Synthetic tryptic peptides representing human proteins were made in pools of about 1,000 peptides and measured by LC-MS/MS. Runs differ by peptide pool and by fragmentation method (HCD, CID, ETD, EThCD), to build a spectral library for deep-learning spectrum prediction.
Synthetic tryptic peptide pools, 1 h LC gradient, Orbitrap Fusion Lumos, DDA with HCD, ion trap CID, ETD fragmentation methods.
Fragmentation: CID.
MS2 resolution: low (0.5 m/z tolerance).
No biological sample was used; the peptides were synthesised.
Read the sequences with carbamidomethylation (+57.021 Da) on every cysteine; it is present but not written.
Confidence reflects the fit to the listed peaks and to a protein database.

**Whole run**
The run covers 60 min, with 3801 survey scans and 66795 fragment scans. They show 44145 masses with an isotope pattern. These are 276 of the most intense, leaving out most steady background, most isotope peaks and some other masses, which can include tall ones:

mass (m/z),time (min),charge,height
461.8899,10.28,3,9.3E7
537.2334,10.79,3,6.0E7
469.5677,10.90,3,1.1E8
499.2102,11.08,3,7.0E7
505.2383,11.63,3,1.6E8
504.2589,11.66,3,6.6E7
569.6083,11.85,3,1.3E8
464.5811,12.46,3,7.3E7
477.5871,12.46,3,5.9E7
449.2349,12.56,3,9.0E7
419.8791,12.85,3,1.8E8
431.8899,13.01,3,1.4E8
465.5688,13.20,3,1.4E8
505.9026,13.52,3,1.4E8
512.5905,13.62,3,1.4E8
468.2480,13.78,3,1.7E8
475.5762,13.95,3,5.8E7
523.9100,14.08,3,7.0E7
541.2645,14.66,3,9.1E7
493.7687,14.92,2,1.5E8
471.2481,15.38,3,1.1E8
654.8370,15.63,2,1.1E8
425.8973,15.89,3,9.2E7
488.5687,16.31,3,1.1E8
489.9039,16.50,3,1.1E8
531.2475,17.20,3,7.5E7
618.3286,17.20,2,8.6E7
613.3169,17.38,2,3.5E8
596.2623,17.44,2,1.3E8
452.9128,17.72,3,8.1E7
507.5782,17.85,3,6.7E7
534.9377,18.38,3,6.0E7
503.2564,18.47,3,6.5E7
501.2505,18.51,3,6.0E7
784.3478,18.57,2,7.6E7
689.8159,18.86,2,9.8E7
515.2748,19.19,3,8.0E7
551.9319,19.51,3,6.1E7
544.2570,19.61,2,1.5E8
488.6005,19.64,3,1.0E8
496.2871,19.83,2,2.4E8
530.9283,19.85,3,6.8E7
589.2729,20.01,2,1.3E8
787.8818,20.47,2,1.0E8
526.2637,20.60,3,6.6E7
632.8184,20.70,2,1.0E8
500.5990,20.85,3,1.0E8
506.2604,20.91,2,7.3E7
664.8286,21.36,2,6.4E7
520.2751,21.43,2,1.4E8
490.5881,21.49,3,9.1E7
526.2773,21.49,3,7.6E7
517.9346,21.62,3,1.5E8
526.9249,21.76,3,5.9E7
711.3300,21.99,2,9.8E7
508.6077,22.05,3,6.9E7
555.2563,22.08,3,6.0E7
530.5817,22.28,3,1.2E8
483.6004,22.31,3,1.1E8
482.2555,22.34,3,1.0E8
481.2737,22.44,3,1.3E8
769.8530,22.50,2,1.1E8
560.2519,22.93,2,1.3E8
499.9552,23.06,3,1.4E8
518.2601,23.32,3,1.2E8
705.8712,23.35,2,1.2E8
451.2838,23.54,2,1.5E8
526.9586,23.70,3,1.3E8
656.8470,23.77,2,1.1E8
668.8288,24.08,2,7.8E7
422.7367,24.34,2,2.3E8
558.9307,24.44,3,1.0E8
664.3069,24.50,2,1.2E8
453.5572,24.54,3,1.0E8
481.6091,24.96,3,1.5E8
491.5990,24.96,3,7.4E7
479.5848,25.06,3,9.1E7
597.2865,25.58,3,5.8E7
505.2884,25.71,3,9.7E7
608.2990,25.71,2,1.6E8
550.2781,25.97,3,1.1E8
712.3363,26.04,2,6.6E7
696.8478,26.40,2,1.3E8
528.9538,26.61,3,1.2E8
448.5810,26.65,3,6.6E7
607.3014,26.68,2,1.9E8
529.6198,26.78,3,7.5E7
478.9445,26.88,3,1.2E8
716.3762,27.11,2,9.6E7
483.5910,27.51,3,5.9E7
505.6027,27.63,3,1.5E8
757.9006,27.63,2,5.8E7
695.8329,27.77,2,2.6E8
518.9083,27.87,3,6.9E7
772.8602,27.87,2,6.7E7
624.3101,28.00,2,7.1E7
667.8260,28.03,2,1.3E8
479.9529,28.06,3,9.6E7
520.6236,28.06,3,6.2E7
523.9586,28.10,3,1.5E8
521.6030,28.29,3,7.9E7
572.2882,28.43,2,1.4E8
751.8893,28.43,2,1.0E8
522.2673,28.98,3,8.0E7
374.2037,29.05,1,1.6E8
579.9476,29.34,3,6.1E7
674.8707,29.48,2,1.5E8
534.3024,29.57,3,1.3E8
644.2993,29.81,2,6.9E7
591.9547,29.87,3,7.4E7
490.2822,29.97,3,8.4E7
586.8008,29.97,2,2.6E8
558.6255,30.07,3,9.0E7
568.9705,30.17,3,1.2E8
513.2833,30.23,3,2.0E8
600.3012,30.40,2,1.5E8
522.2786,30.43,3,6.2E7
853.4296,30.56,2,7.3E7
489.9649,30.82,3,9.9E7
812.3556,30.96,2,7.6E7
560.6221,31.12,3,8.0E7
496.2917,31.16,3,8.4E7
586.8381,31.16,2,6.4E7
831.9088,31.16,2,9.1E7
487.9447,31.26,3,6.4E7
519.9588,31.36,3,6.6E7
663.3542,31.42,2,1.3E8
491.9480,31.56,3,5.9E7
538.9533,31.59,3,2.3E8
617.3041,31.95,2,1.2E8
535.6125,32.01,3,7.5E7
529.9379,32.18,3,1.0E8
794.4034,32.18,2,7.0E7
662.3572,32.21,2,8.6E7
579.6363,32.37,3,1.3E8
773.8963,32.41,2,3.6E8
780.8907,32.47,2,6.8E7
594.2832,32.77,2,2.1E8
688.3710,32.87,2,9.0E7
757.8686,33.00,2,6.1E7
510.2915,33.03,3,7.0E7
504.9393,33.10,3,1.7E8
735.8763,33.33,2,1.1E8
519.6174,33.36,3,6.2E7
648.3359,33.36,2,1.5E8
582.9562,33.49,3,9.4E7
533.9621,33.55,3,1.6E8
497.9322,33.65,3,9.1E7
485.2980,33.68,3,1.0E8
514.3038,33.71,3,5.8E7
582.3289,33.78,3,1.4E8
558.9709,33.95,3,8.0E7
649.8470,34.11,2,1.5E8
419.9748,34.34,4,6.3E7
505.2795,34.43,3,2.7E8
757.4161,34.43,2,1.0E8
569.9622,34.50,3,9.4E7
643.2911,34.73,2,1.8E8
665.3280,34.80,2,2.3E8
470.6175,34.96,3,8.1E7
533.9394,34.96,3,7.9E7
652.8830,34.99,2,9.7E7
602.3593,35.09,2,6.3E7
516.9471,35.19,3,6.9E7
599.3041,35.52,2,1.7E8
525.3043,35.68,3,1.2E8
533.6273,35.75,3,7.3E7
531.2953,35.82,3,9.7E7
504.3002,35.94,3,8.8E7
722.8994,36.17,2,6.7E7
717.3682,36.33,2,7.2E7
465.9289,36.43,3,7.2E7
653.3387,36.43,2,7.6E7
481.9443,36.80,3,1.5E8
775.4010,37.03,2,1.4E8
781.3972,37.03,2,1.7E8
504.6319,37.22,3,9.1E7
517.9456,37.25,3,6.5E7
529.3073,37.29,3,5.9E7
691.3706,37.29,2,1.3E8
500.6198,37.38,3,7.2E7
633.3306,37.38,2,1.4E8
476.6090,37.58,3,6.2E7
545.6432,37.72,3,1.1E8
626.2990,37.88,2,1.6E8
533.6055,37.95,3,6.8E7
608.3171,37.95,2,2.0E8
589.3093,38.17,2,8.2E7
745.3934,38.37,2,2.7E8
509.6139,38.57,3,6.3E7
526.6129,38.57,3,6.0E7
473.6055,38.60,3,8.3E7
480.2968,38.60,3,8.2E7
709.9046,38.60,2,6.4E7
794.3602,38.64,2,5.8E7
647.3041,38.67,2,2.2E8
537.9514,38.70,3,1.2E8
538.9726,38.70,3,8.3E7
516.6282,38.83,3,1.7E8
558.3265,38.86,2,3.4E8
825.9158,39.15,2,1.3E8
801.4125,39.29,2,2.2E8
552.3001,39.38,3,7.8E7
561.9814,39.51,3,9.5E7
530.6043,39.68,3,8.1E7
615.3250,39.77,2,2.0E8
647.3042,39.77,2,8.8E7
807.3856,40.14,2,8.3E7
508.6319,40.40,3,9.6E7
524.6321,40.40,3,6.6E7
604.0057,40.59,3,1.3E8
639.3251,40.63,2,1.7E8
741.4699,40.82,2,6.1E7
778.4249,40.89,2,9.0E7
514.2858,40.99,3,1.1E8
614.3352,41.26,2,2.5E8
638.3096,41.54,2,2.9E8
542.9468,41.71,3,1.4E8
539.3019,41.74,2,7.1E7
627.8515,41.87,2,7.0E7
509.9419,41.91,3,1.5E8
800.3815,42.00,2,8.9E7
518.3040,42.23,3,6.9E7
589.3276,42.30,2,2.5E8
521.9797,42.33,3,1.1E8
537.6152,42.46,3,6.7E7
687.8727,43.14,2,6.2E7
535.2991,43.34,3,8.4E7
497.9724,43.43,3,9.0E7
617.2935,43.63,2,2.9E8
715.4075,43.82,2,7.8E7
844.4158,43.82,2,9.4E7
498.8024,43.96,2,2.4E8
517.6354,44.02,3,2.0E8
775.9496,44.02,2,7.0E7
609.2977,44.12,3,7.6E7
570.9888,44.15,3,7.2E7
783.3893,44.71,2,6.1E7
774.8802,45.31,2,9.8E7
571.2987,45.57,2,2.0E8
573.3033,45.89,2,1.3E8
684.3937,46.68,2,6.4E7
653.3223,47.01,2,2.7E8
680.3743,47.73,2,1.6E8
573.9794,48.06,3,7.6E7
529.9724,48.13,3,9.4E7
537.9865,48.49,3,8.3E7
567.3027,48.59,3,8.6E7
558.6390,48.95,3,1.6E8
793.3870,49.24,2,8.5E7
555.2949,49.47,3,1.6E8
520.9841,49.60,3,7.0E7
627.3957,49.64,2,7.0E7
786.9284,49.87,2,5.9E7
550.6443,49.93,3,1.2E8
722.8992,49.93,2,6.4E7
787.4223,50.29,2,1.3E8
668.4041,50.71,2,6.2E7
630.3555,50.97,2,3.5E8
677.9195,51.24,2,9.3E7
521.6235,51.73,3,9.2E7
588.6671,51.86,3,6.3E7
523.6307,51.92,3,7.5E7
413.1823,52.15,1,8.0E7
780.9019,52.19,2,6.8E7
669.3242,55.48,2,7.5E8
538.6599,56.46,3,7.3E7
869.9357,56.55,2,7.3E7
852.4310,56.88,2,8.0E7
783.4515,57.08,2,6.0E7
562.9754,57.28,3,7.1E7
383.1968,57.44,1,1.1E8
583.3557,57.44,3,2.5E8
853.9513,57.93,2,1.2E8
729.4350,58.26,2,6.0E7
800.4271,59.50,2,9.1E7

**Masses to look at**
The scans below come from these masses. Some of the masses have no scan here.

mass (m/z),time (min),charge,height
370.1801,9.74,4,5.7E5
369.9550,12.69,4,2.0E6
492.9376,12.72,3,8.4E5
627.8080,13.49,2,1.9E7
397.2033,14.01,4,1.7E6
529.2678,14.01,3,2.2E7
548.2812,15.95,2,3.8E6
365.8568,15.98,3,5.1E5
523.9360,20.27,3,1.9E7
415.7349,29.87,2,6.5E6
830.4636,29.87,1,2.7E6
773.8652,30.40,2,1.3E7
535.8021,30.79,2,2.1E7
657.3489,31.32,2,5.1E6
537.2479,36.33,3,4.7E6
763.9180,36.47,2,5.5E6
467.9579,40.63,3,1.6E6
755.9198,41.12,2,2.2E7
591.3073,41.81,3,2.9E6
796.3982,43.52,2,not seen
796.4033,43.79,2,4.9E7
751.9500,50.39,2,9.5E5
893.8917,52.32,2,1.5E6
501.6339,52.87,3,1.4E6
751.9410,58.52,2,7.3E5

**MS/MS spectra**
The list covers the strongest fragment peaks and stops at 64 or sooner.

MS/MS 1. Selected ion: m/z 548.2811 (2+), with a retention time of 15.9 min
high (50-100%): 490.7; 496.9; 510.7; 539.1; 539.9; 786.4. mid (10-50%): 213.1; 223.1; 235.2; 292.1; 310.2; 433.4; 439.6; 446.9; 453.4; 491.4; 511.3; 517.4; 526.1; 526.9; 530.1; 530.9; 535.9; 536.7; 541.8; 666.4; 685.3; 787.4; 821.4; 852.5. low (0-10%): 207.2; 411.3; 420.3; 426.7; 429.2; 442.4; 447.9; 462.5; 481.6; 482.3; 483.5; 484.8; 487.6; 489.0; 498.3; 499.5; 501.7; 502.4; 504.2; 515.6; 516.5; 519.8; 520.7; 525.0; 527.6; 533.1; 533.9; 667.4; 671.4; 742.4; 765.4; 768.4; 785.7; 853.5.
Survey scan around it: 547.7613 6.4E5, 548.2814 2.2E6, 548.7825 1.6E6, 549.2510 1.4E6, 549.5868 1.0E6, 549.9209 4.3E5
Best candidate: DGASVRVTPHG, 99%
Peaks accounted for:
213.1,y2
310.2,y3
411.3,y4
666.4,y6
765.4,y7
852.5,y8
462.5,y9(2+)
490.7,y10(2+)
685.3,b7
786.4,b8
292.1,y3-H2O
768.4,b8-H2O
510.7,b10(2+) or y5
539.1,parent-H2O(2+)
787.4,b8+i
853.5,y8+i

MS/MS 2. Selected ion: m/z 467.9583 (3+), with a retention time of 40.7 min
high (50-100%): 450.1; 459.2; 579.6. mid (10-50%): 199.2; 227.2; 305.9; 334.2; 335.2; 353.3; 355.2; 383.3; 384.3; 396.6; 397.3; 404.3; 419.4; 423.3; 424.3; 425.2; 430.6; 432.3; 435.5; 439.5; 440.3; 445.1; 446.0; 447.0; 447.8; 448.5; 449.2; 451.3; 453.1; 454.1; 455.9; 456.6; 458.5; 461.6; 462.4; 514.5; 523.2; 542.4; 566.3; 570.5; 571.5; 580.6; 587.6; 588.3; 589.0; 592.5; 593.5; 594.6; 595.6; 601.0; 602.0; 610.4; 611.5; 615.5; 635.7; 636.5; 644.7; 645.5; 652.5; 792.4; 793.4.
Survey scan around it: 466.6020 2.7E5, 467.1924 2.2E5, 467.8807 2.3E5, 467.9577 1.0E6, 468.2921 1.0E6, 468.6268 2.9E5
Best candidate: not identified

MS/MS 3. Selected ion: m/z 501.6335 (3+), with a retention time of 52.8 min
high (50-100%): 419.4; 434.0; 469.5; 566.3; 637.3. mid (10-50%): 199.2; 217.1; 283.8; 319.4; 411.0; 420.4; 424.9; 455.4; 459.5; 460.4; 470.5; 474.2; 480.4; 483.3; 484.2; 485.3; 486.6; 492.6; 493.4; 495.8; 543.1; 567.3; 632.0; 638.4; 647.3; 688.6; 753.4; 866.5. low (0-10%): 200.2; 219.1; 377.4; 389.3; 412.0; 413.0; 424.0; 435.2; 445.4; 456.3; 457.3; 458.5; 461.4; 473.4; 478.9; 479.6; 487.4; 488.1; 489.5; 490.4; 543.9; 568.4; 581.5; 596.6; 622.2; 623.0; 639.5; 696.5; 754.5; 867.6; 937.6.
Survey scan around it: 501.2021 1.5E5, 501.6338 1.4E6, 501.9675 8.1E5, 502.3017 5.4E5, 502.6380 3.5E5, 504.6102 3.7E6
Best candidate: RLVIVDGIAFPFR, 99%
Peaks accounted for:
566.3,y4
283.8,y4(2+)
637.3,y5
319.4,y5(2+)
581.5,b5
696.5,b6
753.4,b7
377.4,b7(2+)
866.5,b8
434.0,b8(2+)
937.6,b9
469.5,b9(2+)
543.1,b10(2+)
424.9,b8-H2O(2+)
495.8,parent-H2O(3+)
567.3,y4+i
638.4,y5+i
754.5,b7+i
867.6,b8+i

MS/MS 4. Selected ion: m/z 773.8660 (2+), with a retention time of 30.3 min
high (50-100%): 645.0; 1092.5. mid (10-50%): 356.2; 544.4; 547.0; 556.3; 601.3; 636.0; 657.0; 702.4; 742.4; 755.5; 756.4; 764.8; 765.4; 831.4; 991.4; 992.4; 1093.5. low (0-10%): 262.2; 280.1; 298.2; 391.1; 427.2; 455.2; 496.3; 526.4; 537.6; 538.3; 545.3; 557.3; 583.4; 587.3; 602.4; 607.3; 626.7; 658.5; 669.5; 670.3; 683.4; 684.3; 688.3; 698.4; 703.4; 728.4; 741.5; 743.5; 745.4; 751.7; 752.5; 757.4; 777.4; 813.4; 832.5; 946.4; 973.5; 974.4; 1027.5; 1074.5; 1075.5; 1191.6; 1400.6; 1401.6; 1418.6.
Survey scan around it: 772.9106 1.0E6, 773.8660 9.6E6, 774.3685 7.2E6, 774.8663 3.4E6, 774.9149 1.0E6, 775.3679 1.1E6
Best candidate: (-17.03)-QFPVTCETGPGKDK, 99%
Peaks accounted for:
262.2,y2
544.4,y5
601.3,y6
702.4,y7
831.4,y8
991.4,y9
496.3,y9(2+)
1092.5,y10
547.0,y10(2+)
1191.6,y11
645.0,y12(2+)
356.2,b3
455.2,b4
556.3,b5
946.4,b8
1400.6,b13
526.4,y5-H2O
583.4,y6-H2O
813.4,y8-H2O
973.5,y9-H2O
974.4,y9-NH3
1074.5,y10-H2O
636.0,y12-H2O(2+)
1418.6,y13-NH3
538.3,b5-H2O
698.4,b6-H2O
427.2,a4
688.3,a6
764.8,parent-H2O(2+)
545.3,y5+i
557.3,b5+i
602.4,y6+i
703.4,y7+i
832.5,y8+i
992.4,y9+i
1093.5,y10+i
1401.6,b13+i

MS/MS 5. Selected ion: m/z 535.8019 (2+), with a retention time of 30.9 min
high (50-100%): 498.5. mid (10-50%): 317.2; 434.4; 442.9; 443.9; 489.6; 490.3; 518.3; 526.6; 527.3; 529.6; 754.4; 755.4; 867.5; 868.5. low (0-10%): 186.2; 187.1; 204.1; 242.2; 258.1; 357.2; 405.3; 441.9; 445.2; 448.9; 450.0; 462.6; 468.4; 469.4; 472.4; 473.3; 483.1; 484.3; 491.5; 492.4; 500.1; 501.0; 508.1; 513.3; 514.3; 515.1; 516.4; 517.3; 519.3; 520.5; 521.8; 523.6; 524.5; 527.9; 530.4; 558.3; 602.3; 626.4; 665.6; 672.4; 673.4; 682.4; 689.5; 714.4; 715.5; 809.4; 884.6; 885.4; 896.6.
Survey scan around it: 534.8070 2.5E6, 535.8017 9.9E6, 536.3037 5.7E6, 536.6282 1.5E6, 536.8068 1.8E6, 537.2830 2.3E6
Best candidate: GEAVRLQLQG, 99%
Peaks accounted for:
204.1,y2
317.2,y3
445.2,y4
558.3,y5
714.4,y6
884.6,y8
442.9,y8(2+)
258.1,b3
357.2,b4
513.3,b5
626.4,b6
754.4,b7
867.5,b8
498.5,b9(2+) or y9-H2O(2+)
526.6,parent-H2O(2+)
715.5,y6+i
755.4,b7+i
868.5,b8+i

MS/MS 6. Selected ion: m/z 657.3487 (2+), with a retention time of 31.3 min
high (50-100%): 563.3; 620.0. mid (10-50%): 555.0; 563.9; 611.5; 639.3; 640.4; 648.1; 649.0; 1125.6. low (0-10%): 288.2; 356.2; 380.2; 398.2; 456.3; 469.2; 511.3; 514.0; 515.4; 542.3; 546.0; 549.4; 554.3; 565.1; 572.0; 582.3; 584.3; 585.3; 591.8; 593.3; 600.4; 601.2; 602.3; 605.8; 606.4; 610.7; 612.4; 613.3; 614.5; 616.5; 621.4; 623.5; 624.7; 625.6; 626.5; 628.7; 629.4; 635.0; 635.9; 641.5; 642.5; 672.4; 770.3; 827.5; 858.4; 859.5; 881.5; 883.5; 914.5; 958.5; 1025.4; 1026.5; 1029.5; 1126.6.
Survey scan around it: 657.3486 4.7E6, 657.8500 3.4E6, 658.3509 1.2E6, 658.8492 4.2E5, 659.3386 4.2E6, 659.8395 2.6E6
Best candidate: GQGIMNKEPAVIG, 99%
Peaks accounted for:
288.2,y3
456.3,y5
585.3,y6
827.5,y8
958.5,y9
356.2,b4
858.4,b8
1026.5,b10
1125.6,b11
563.3,b11(2+)
469.2,b5-H2O
584.3,b6-NH3
620.0,b12(2+) or y12-H2O(2+)
648.1,parent-H2O(2+)
859.5,b8+i
1126.6,b11+i

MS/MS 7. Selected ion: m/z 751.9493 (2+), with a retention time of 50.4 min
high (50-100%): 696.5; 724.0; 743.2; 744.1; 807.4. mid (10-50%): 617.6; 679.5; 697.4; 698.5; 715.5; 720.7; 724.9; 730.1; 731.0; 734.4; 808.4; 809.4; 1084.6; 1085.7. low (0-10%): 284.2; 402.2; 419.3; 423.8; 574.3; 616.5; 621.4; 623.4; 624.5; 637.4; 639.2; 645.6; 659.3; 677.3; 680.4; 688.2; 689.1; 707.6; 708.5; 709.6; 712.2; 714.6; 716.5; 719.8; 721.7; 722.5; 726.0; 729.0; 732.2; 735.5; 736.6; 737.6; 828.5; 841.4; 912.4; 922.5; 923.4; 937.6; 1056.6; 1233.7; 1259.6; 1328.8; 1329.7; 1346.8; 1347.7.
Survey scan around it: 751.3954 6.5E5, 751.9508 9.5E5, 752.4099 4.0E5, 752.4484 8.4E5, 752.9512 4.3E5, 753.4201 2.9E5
The same neutral mass as scan 3, in a different charge state, but 2 min earlier. Recurring here: that scan's b6, b9 and y5.
Best candidate: RLVIVDGIAFPFR, 99%
Peaks accounted for:
419.3,y3
637.4,y5
807.4,y7
922.5,y8
1233.7,y11
617.6,y11(2+)
1346.8,y12
696.5,b6
937.6,b9
1084.6,b10
402.2,y3-NH3
679.5,b6-NH3
743.2,parent-H2O(2+)
680.4,b6-NH3+i
697.4,b6+i
808.4,y7+i
923.4,y8+i
1085.7,b10+i
1347.7,y12+i

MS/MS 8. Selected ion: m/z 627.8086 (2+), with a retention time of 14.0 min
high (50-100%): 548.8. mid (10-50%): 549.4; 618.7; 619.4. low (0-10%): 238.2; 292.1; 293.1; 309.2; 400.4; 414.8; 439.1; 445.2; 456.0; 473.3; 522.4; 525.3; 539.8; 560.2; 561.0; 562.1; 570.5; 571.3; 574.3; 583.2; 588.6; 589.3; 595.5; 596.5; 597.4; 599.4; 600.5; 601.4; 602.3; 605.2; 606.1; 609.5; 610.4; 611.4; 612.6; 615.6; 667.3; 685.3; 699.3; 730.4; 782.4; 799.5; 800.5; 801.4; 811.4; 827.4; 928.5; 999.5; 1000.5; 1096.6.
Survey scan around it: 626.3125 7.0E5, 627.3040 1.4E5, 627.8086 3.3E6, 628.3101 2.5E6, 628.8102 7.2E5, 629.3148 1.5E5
Best candidate: NPDEPKEGVNR, 99%
Peaks accounted for:
574.3,y5
799.5,y7
928.5,y8
522.4,y9(2+)
618.7,parent-H2O(2+)
800.5,y7+i

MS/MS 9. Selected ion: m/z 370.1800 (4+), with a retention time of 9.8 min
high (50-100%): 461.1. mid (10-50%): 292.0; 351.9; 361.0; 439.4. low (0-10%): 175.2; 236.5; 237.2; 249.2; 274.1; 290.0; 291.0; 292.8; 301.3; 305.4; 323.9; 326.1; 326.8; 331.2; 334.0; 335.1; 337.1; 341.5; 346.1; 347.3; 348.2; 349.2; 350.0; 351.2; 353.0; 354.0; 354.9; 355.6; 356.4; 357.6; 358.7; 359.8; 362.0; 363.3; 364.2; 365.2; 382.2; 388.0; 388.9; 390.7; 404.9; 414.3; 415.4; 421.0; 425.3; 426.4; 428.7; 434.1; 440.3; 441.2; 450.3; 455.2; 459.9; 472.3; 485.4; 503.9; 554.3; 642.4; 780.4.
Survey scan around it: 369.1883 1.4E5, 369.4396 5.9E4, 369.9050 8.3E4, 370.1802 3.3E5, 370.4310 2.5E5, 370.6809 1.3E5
Best candidate: PPASRAAPEEHCR, 99%
Peaks accounted for:
472.3,y3
301.3,y4(2+)
414.3,y6(2+)
461.1,y12(3+)
326.1,b7(2+)
439.4,b9(2+)
503.9,b10(2+)
455.2,y3-NH3 or y12-H2O(3+)

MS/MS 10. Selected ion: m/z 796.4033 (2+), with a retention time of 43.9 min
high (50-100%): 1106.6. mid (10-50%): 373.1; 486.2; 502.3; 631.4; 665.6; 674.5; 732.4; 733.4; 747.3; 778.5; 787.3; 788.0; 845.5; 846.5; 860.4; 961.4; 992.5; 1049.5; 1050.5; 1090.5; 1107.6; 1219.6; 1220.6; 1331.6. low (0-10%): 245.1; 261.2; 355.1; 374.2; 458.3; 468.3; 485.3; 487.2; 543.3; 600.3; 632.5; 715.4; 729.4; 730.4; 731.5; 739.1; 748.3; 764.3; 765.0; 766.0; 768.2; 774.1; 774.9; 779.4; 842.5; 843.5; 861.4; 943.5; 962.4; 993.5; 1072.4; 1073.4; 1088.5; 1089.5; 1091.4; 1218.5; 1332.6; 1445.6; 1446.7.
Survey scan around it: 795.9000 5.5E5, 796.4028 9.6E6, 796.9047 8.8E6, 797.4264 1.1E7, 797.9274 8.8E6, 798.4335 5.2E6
Best candidate: DEQIGGFLTEQLNK, 99%
Peaks accounted for:
261.2,y2
374.2,y3
502.3,y4
631.4,y5
732.4,y6
845.5,y7
992.5,y8
1049.5,y9
1106.6,y10
1219.6,y11
674.5,y12(2+)
245.1,b2
373.1,b3
486.2,b4
543.3,b5
600.3,b6
747.3,b7
860.4,b8
961.4,b9
1090.5,b10
1218.5,b11
1331.6,b12
1445.6,b13
485.3,y4-NH3
715.4,y6-NH3
1088.5,y10-H2O
1089.5,y10-NH3
665.6,y12-H2O(2+)
355.1,b3-H2O
468.3,b4-H2O
729.4,b7-H2O
842.5,b8-H2O
843.5,b8-NH3
943.5,b9-H2O
1072.4,b10-H2O
458.3,a4
787.3,parent-H2O(2+)
487.2,b4+i
632.5,y5+i
733.4,y6+i
748.3,b7+i
846.5,y7+i
861.4,b8+i
962.4,b9+i
993.5,y8+i
1050.5,y9+i
1091.4,b10+i
1107.6,y10+i
1220.6,y11+i
1332.6,b12+i
1446.7,b13+i

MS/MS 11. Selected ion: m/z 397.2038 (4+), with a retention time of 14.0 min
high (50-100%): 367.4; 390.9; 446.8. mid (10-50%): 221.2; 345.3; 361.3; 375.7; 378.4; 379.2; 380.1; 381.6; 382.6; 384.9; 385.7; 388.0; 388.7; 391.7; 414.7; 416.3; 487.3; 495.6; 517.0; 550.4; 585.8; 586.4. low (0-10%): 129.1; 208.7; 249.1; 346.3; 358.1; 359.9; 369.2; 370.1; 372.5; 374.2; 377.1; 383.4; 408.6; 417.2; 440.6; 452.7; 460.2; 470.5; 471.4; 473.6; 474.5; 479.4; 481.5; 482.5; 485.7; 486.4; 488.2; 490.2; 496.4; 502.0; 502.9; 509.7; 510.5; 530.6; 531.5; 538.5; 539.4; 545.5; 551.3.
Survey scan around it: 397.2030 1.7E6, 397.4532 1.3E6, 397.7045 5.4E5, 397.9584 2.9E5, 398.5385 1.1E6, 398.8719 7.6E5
Best candidate: RSNSLHM(+15.99)QEAAGIR, 95%
Peaks accounted for:
345.3,y3
416.3,y4
487.3,y5
358.1,b3
485.7,b8(2+)
550.4,b9(2+)
367.4,b9(3+)
585.8,b10(2+)
390.9,b10(3+)
129.1,a1
417.2,y4+i

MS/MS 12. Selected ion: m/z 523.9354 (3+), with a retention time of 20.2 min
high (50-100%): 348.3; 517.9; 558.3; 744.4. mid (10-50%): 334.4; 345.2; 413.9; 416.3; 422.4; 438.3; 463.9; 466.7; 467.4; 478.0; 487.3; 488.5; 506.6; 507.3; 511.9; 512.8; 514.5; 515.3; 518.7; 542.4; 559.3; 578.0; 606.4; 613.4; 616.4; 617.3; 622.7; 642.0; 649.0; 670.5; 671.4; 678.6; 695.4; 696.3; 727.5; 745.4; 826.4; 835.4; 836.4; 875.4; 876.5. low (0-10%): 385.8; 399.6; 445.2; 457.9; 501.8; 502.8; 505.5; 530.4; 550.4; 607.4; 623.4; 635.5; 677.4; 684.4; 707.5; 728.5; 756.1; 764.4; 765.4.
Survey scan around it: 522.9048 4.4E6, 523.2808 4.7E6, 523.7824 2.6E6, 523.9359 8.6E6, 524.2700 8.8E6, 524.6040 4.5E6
Against scan 11, the neutral mass is about 16.00 Da lighter. The peaks in common include that scan's y3, y4 and y5. Moved by the same mass, divided by the ion's charge: that scan's b8(2+) to 478.0, b9(2+) to 542.4, b10(2+) to 578.0.
Best candidate: RSNSLHMQEAAGIR, 99%
Peaks accounted for:
345.2,y3
416.3,y4
487.3,y5
616.4,y6
744.4,y7
875.4,y8
438.3,y8(2+)
707.5,y13(2+)
445.2,b4
558.3,b5
695.4,b6
348.3,b6(2+)
826.4,b7
413.9,b7(2+)
478.0,b8(2+)
542.4,b9(2+)
578.0,b10(2+)
613.4,b11(2+)
642.0,b12(2+)
677.4,b6-H2O
530.4,a5
517.9,parent-H2O(3+)
559.3,b5+i
617.3,y6+i
696.3,b6+i
745.4,y7+i
876.5,y8+i

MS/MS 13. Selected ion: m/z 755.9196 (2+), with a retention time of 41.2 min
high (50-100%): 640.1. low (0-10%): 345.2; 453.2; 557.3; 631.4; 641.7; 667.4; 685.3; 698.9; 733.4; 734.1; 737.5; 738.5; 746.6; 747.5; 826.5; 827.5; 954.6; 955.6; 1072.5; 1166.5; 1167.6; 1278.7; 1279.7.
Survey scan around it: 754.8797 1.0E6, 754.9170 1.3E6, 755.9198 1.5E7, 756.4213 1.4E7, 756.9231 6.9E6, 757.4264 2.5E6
Best candidate: TMPNLQPISALPTK, 90%
Peaks accounted for:
345.2,y3
826.5,y8
954.6,y9
1278.7,y12
640.1,y12(2+)
557.3,b5
685.3,b6
1166.5,b11
827.5,y8+i
955.6,y9+i
1167.6,b11+i
1279.7,y12+i

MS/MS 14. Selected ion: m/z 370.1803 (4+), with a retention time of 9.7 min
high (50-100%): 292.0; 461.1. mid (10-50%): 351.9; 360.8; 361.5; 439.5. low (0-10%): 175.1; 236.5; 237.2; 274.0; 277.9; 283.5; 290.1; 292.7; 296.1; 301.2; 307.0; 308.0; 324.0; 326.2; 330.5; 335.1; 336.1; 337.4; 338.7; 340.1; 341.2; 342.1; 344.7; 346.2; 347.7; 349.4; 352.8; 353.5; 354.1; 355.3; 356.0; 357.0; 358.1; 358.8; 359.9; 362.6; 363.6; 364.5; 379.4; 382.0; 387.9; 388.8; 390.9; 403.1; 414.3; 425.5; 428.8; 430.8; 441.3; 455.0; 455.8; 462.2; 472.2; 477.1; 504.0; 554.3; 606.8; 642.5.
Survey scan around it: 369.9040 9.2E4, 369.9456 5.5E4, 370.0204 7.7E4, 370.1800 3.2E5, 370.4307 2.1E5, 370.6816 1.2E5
The same precursor as scan 9 and at about the same time. The peaks in common include that scan's b7(2+), b9(2+), b10(2+), y3, y4(2+), y6(2+) and y12(3+).
Best candidate: PPASRAAPEEHCR, 99%
Peaks accounted for:
472.2,y3
301.2,y4(2+)
414.3,y6(2+)
642.5,y11(2+)
461.1,y12(3+)
326.2,b7(2+)
439.5,b9(2+)
504.0,b10(2+)

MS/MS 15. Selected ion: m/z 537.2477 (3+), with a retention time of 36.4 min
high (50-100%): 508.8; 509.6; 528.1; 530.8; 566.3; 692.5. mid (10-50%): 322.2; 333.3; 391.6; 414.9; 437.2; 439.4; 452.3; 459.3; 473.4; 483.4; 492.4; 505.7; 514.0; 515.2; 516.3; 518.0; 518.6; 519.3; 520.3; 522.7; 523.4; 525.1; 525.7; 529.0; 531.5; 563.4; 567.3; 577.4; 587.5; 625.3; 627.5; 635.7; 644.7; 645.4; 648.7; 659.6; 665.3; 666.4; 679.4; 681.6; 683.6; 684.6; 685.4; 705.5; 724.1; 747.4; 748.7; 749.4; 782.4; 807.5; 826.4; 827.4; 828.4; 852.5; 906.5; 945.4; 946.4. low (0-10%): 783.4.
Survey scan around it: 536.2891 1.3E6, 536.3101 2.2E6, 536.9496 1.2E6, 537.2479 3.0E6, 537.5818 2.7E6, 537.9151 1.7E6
Best candidate: YERFGEYVEDFR, 99%
Peaks accounted for:
322.2,y2
437.2,y3
566.3,y4
665.3,y5
414.9,y6(2+)
659.6,y10(2+)
724.1,y11(2+)
782.4,b6
391.6,b6(2+)
945.4,b7
473.4,b7(2+)
522.7,b8(2+)
587.5,b9(2+)
644.7,b10(2+)
625.3,a5
567.3,y4+i
783.4,b6+i

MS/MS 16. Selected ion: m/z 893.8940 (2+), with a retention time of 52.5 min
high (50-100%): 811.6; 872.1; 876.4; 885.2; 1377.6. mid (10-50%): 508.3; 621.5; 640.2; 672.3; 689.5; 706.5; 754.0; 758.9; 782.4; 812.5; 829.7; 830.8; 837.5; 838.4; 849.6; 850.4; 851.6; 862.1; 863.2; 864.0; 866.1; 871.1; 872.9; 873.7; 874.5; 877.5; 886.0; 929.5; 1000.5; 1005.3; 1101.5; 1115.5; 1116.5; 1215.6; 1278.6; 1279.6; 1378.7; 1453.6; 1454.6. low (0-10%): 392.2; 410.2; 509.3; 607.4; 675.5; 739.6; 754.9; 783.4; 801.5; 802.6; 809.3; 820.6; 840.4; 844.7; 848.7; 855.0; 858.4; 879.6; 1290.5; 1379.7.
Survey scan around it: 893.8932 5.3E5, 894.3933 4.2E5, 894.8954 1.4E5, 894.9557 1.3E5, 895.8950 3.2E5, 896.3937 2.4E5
Best candidate: WFYERFGEYVEDF, 99%
Peaks accounted for:
410.2,y3
672.3,y5
801.5,y6
858.4,y7
1005.3,y8
1290.5,y10
1453.6,y11
782.4,b5
929.5,b6
1115.5,b8
1278.6,b9
1377.6,b10
754.0,b11(2+)
811.6,b12(2+)
885.2,parent-H2O(2+)
783.4,b5+i
1116.5,b8+i
1279.6,b9+i
1378.7,b10+i
1454.6,y11+i

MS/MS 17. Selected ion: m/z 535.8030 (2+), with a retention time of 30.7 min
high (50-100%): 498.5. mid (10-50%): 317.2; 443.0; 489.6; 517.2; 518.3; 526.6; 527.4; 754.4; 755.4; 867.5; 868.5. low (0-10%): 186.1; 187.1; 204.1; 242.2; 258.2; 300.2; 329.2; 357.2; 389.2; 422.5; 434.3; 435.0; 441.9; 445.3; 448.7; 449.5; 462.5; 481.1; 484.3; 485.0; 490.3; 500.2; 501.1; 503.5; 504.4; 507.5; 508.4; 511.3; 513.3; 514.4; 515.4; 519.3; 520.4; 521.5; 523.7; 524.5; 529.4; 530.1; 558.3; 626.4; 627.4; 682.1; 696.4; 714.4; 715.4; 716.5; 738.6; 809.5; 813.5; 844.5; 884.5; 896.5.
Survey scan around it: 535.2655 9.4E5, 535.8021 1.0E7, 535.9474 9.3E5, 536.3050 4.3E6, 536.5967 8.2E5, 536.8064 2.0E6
The same precursor as scan 5 and at about the same time. The peaks in common include that scan's b8, y2, y3, y4, y5, y6, y8 and y8(2+).
Best candidate: GEAVRLQLQG, 99%
Peaks accounted for:
204.1,y2
317.2,y3
445.3,y4
558.3,y5
714.4,y6
813.5,y7
884.5,y8
443.0,y8(2+)
258.2,b3
357.2,b4
513.3,b5
626.4,b6
754.4,b7
867.5,b8
186.1,y2-H2O
300.2,y3-NH3
696.4,y6-H2O
329.2,a4
498.5,b9(2+) or y9-H2O(2+)
627.4,b6+i
715.4,y6+i
755.4,b7+i
868.5,b8+i

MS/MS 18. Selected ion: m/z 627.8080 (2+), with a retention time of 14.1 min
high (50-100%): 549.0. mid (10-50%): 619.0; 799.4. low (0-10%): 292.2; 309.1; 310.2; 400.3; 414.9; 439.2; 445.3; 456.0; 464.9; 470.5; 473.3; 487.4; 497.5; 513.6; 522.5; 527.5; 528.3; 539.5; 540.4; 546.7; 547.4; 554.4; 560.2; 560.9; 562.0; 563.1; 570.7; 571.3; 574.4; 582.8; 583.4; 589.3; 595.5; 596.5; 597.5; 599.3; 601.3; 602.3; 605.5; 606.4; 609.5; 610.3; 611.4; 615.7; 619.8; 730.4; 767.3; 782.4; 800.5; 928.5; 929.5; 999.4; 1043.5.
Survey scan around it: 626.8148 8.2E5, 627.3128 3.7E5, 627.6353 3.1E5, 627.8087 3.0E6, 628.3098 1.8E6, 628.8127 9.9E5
Same precursor as scan 8 and at about the same time. Shared peaks include that scan's y5, y7, y8 and y9(2+).
Best candidate: NPDEPKEGVNR, 99%
Peaks accounted for:
445.3,y4
574.4,y5
799.4,y7
400.3,y7(2+)
928.5,y8
522.5,y9(2+)
570.7,y10(2+)
619.0,parent-H2O(2+)
800.5,y7+i
929.5,y8+i

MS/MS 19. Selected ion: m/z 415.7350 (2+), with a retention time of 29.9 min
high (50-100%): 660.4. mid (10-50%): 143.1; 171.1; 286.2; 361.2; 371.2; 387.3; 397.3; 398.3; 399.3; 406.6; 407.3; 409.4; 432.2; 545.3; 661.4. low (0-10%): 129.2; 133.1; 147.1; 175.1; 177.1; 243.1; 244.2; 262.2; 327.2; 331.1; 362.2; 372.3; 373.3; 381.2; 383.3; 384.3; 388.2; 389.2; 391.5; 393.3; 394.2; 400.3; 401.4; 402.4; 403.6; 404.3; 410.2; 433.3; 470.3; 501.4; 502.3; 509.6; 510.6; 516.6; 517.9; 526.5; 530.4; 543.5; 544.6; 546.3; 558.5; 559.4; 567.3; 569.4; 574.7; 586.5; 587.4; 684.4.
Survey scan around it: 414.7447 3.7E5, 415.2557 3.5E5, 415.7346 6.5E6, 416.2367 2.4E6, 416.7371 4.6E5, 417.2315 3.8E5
Best candidate: GLDLAVDK, 99%
Peaks accounted for:
147.1,y1
262.2,y2
361.2,y3
432.2,y4
545.3,y5
660.4,y6
387.3,y7(2+)
171.1,b2
286.2,b3
399.3,b4
470.3,b5
569.4,b6
684.4,b7
244.2,y2-H2O
381.2,b4-H2O
143.1,a2
371.2,a4
406.6,parent-H2O(2+)
362.2,y3+i
433.3,y4+i
546.3,y5+i
661.4,y6+i

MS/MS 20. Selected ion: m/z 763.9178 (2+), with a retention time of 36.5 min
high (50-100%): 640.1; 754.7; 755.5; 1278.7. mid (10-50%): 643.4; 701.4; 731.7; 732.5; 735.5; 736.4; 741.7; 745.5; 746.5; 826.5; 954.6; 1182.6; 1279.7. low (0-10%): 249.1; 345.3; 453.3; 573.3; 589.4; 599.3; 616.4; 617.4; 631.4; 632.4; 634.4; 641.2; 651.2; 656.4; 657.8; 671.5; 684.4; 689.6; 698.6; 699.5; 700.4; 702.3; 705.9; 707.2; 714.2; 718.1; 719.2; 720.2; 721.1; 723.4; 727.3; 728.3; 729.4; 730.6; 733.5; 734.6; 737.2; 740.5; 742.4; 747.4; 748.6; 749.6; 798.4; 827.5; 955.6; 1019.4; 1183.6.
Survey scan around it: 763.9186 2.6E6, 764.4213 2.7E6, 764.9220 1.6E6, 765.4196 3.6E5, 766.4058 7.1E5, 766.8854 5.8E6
Relative to scan 13, this peptide measures about 16.00 Da heavier. Shared peaks include scan 13's y3, y8, y9, y12 and y12(2+). Moved by the same mass: that scan's b5 to 573.3, b6 to 701.4, b11 to 1182.6.
Best candidate: TM(+15.99)PNLQPISALPTK, 99%
Peaks accounted for:
345.3,y3
616.4,y6
826.5,y8
954.6,y9
1278.7,y12
640.1,y12(2+)
249.1,b2
573.3,b5
701.4,b6
798.4,b7
1182.6,b11
599.3,y6-NH3
684.4,b6-NH3
754.7,parent-H2O(2+)
702.3,b6+i
827.5,y8+i
955.6,y9+i
1183.6,b11+i

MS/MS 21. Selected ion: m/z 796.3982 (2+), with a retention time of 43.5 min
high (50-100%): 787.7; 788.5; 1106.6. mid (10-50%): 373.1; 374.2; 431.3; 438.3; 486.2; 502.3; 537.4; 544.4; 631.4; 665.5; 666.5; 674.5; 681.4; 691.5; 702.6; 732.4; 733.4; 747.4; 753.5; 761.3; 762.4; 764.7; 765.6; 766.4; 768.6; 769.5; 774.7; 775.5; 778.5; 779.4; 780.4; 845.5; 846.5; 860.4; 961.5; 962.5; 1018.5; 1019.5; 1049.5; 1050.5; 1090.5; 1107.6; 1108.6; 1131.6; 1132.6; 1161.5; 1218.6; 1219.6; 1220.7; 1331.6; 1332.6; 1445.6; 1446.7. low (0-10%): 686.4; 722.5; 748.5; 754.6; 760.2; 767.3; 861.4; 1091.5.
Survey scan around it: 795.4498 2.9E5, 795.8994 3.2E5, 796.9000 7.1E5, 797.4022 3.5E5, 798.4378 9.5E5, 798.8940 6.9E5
The same precursor as scan 10 and at about the same time. The peaks in common include that scan's y4, y5, y6, y7, y9, y10, y11 and y12(2+).
Best candidate: DEQIGGFLTEQLNK, 90%
Peaks accounted for:
502.3,y4
631.4,y5
732.4,y6
845.5,y7
1049.5,y9
1106.6,y10
1219.6,y11
674.5,y12(2+)
373.1,b3
486.2,b4
747.4,b7
860.4,b8
961.5,b9
1090.5,b10
1218.6,b11
1331.6,b12
1445.6,b13
787.7,parent-H2O(2+)
733.4,y6+i
748.5,b7+i
846.5,y7+i
861.4,b8+i
962.5,b9+i
1050.5,y9+i
1091.5,b10+i
1107.6,y10+i
1220.7,y11+i
1332.6,b12+i

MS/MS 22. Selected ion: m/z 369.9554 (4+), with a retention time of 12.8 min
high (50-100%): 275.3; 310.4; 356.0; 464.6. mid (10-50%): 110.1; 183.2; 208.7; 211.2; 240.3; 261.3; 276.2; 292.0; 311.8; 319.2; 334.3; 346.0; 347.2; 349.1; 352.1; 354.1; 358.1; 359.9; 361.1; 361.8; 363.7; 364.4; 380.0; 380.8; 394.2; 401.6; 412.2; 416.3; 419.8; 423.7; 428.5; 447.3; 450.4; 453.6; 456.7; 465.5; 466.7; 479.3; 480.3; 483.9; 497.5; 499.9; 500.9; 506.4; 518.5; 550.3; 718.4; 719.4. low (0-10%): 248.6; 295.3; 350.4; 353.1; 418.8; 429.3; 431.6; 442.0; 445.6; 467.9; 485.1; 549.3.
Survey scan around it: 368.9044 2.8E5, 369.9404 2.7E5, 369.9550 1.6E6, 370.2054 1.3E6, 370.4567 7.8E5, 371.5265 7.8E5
Best candidate: HHHHPLPAAGFKK, 99%
Peaks accounted for:
275.3,y2
479.3,y4
550.3,y5
718.4,y7
359.9,y7(2+)
416.3,y8(2+)
356.0,y10(3+)
412.2,b3
549.3,b4
499.9,b9(2+)
464.6,b8(2+) or y9(2+)
110.1,imm(H)
719.4,y7+i

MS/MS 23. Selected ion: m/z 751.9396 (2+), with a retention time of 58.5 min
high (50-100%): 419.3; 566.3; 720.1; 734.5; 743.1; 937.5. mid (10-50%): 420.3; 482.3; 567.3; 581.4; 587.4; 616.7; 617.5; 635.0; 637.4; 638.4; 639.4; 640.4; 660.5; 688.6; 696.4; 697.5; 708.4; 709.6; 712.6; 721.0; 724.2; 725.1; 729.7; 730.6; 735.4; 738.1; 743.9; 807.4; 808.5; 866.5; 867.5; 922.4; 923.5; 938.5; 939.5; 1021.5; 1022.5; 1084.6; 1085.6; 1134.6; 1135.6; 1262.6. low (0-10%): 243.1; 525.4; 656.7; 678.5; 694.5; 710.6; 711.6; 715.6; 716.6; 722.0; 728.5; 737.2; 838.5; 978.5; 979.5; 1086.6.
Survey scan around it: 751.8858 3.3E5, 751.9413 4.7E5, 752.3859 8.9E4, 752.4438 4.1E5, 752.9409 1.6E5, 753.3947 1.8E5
The same neutral mass as scan 3, at another charge, but 6 min later. Shared peaks include scan 3's b5, b6, b8, b9, y4 and y5.
Best candidate: RLVIVDGIAFPFR, 90%
Peaks accounted for:
419.3,y3
566.3,y4
637.4,y5
807.4,y7
922.4,y8
1021.5,y9
1134.6,y10
482.3,b4
581.4,b5
696.4,b6
866.5,b8
937.5,b9
1084.6,b10
678.5,b6-H2O
838.5,a8
743.1,parent-H2O(2+)
420.3,y3+i
567.3,y4+i
638.4,y5+i
697.5,b6+i
808.5,y7+i
867.5,b8+i
923.5,y8+i
938.5,b9+i
1022.5,y9+i
1085.6,b10+i
1135.6,y10+i

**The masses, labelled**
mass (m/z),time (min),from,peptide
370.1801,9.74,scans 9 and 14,PPASRAAPEEHCR
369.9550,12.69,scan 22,HHHHPLPAAGFKK
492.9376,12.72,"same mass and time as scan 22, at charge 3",HHHHPLPAAGFKK
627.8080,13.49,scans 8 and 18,NPDEPKEGVNR
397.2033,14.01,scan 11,RSNSLHM(+15.99)QEAAGIR
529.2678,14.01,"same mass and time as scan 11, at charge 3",RSNSLHM(+15.99)QEAAGIR
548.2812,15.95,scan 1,DGASVRVTPHG
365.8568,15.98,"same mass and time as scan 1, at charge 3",DGASVRVTPHG
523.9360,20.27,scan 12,RSNSLHMQEAAGIR
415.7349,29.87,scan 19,GLDLAVDK
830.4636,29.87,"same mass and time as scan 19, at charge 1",GLDLAVDK
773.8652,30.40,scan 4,(-17.03)-QFPVTCETGPGKDK
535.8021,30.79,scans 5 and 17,GEAVRLQLQG
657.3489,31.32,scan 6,GQGIMNKEPAVIG
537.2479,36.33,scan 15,YERFGEYVEDFR
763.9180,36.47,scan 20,TM(+15.99)PNLQPISALPTK
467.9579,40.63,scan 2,unlabelled
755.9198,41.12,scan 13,TMPNLQPISALPTK
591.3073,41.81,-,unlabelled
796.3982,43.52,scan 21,DEQIGGFLTEQLNK
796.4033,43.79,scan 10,DEQIGGFLTEQLNK
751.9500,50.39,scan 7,RLVIVDGIAFPFR
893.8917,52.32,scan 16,WFYERFGEYVEDF
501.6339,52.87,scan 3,RLVIVDGIAFPFR
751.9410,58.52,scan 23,RLVIVDGIAFPFR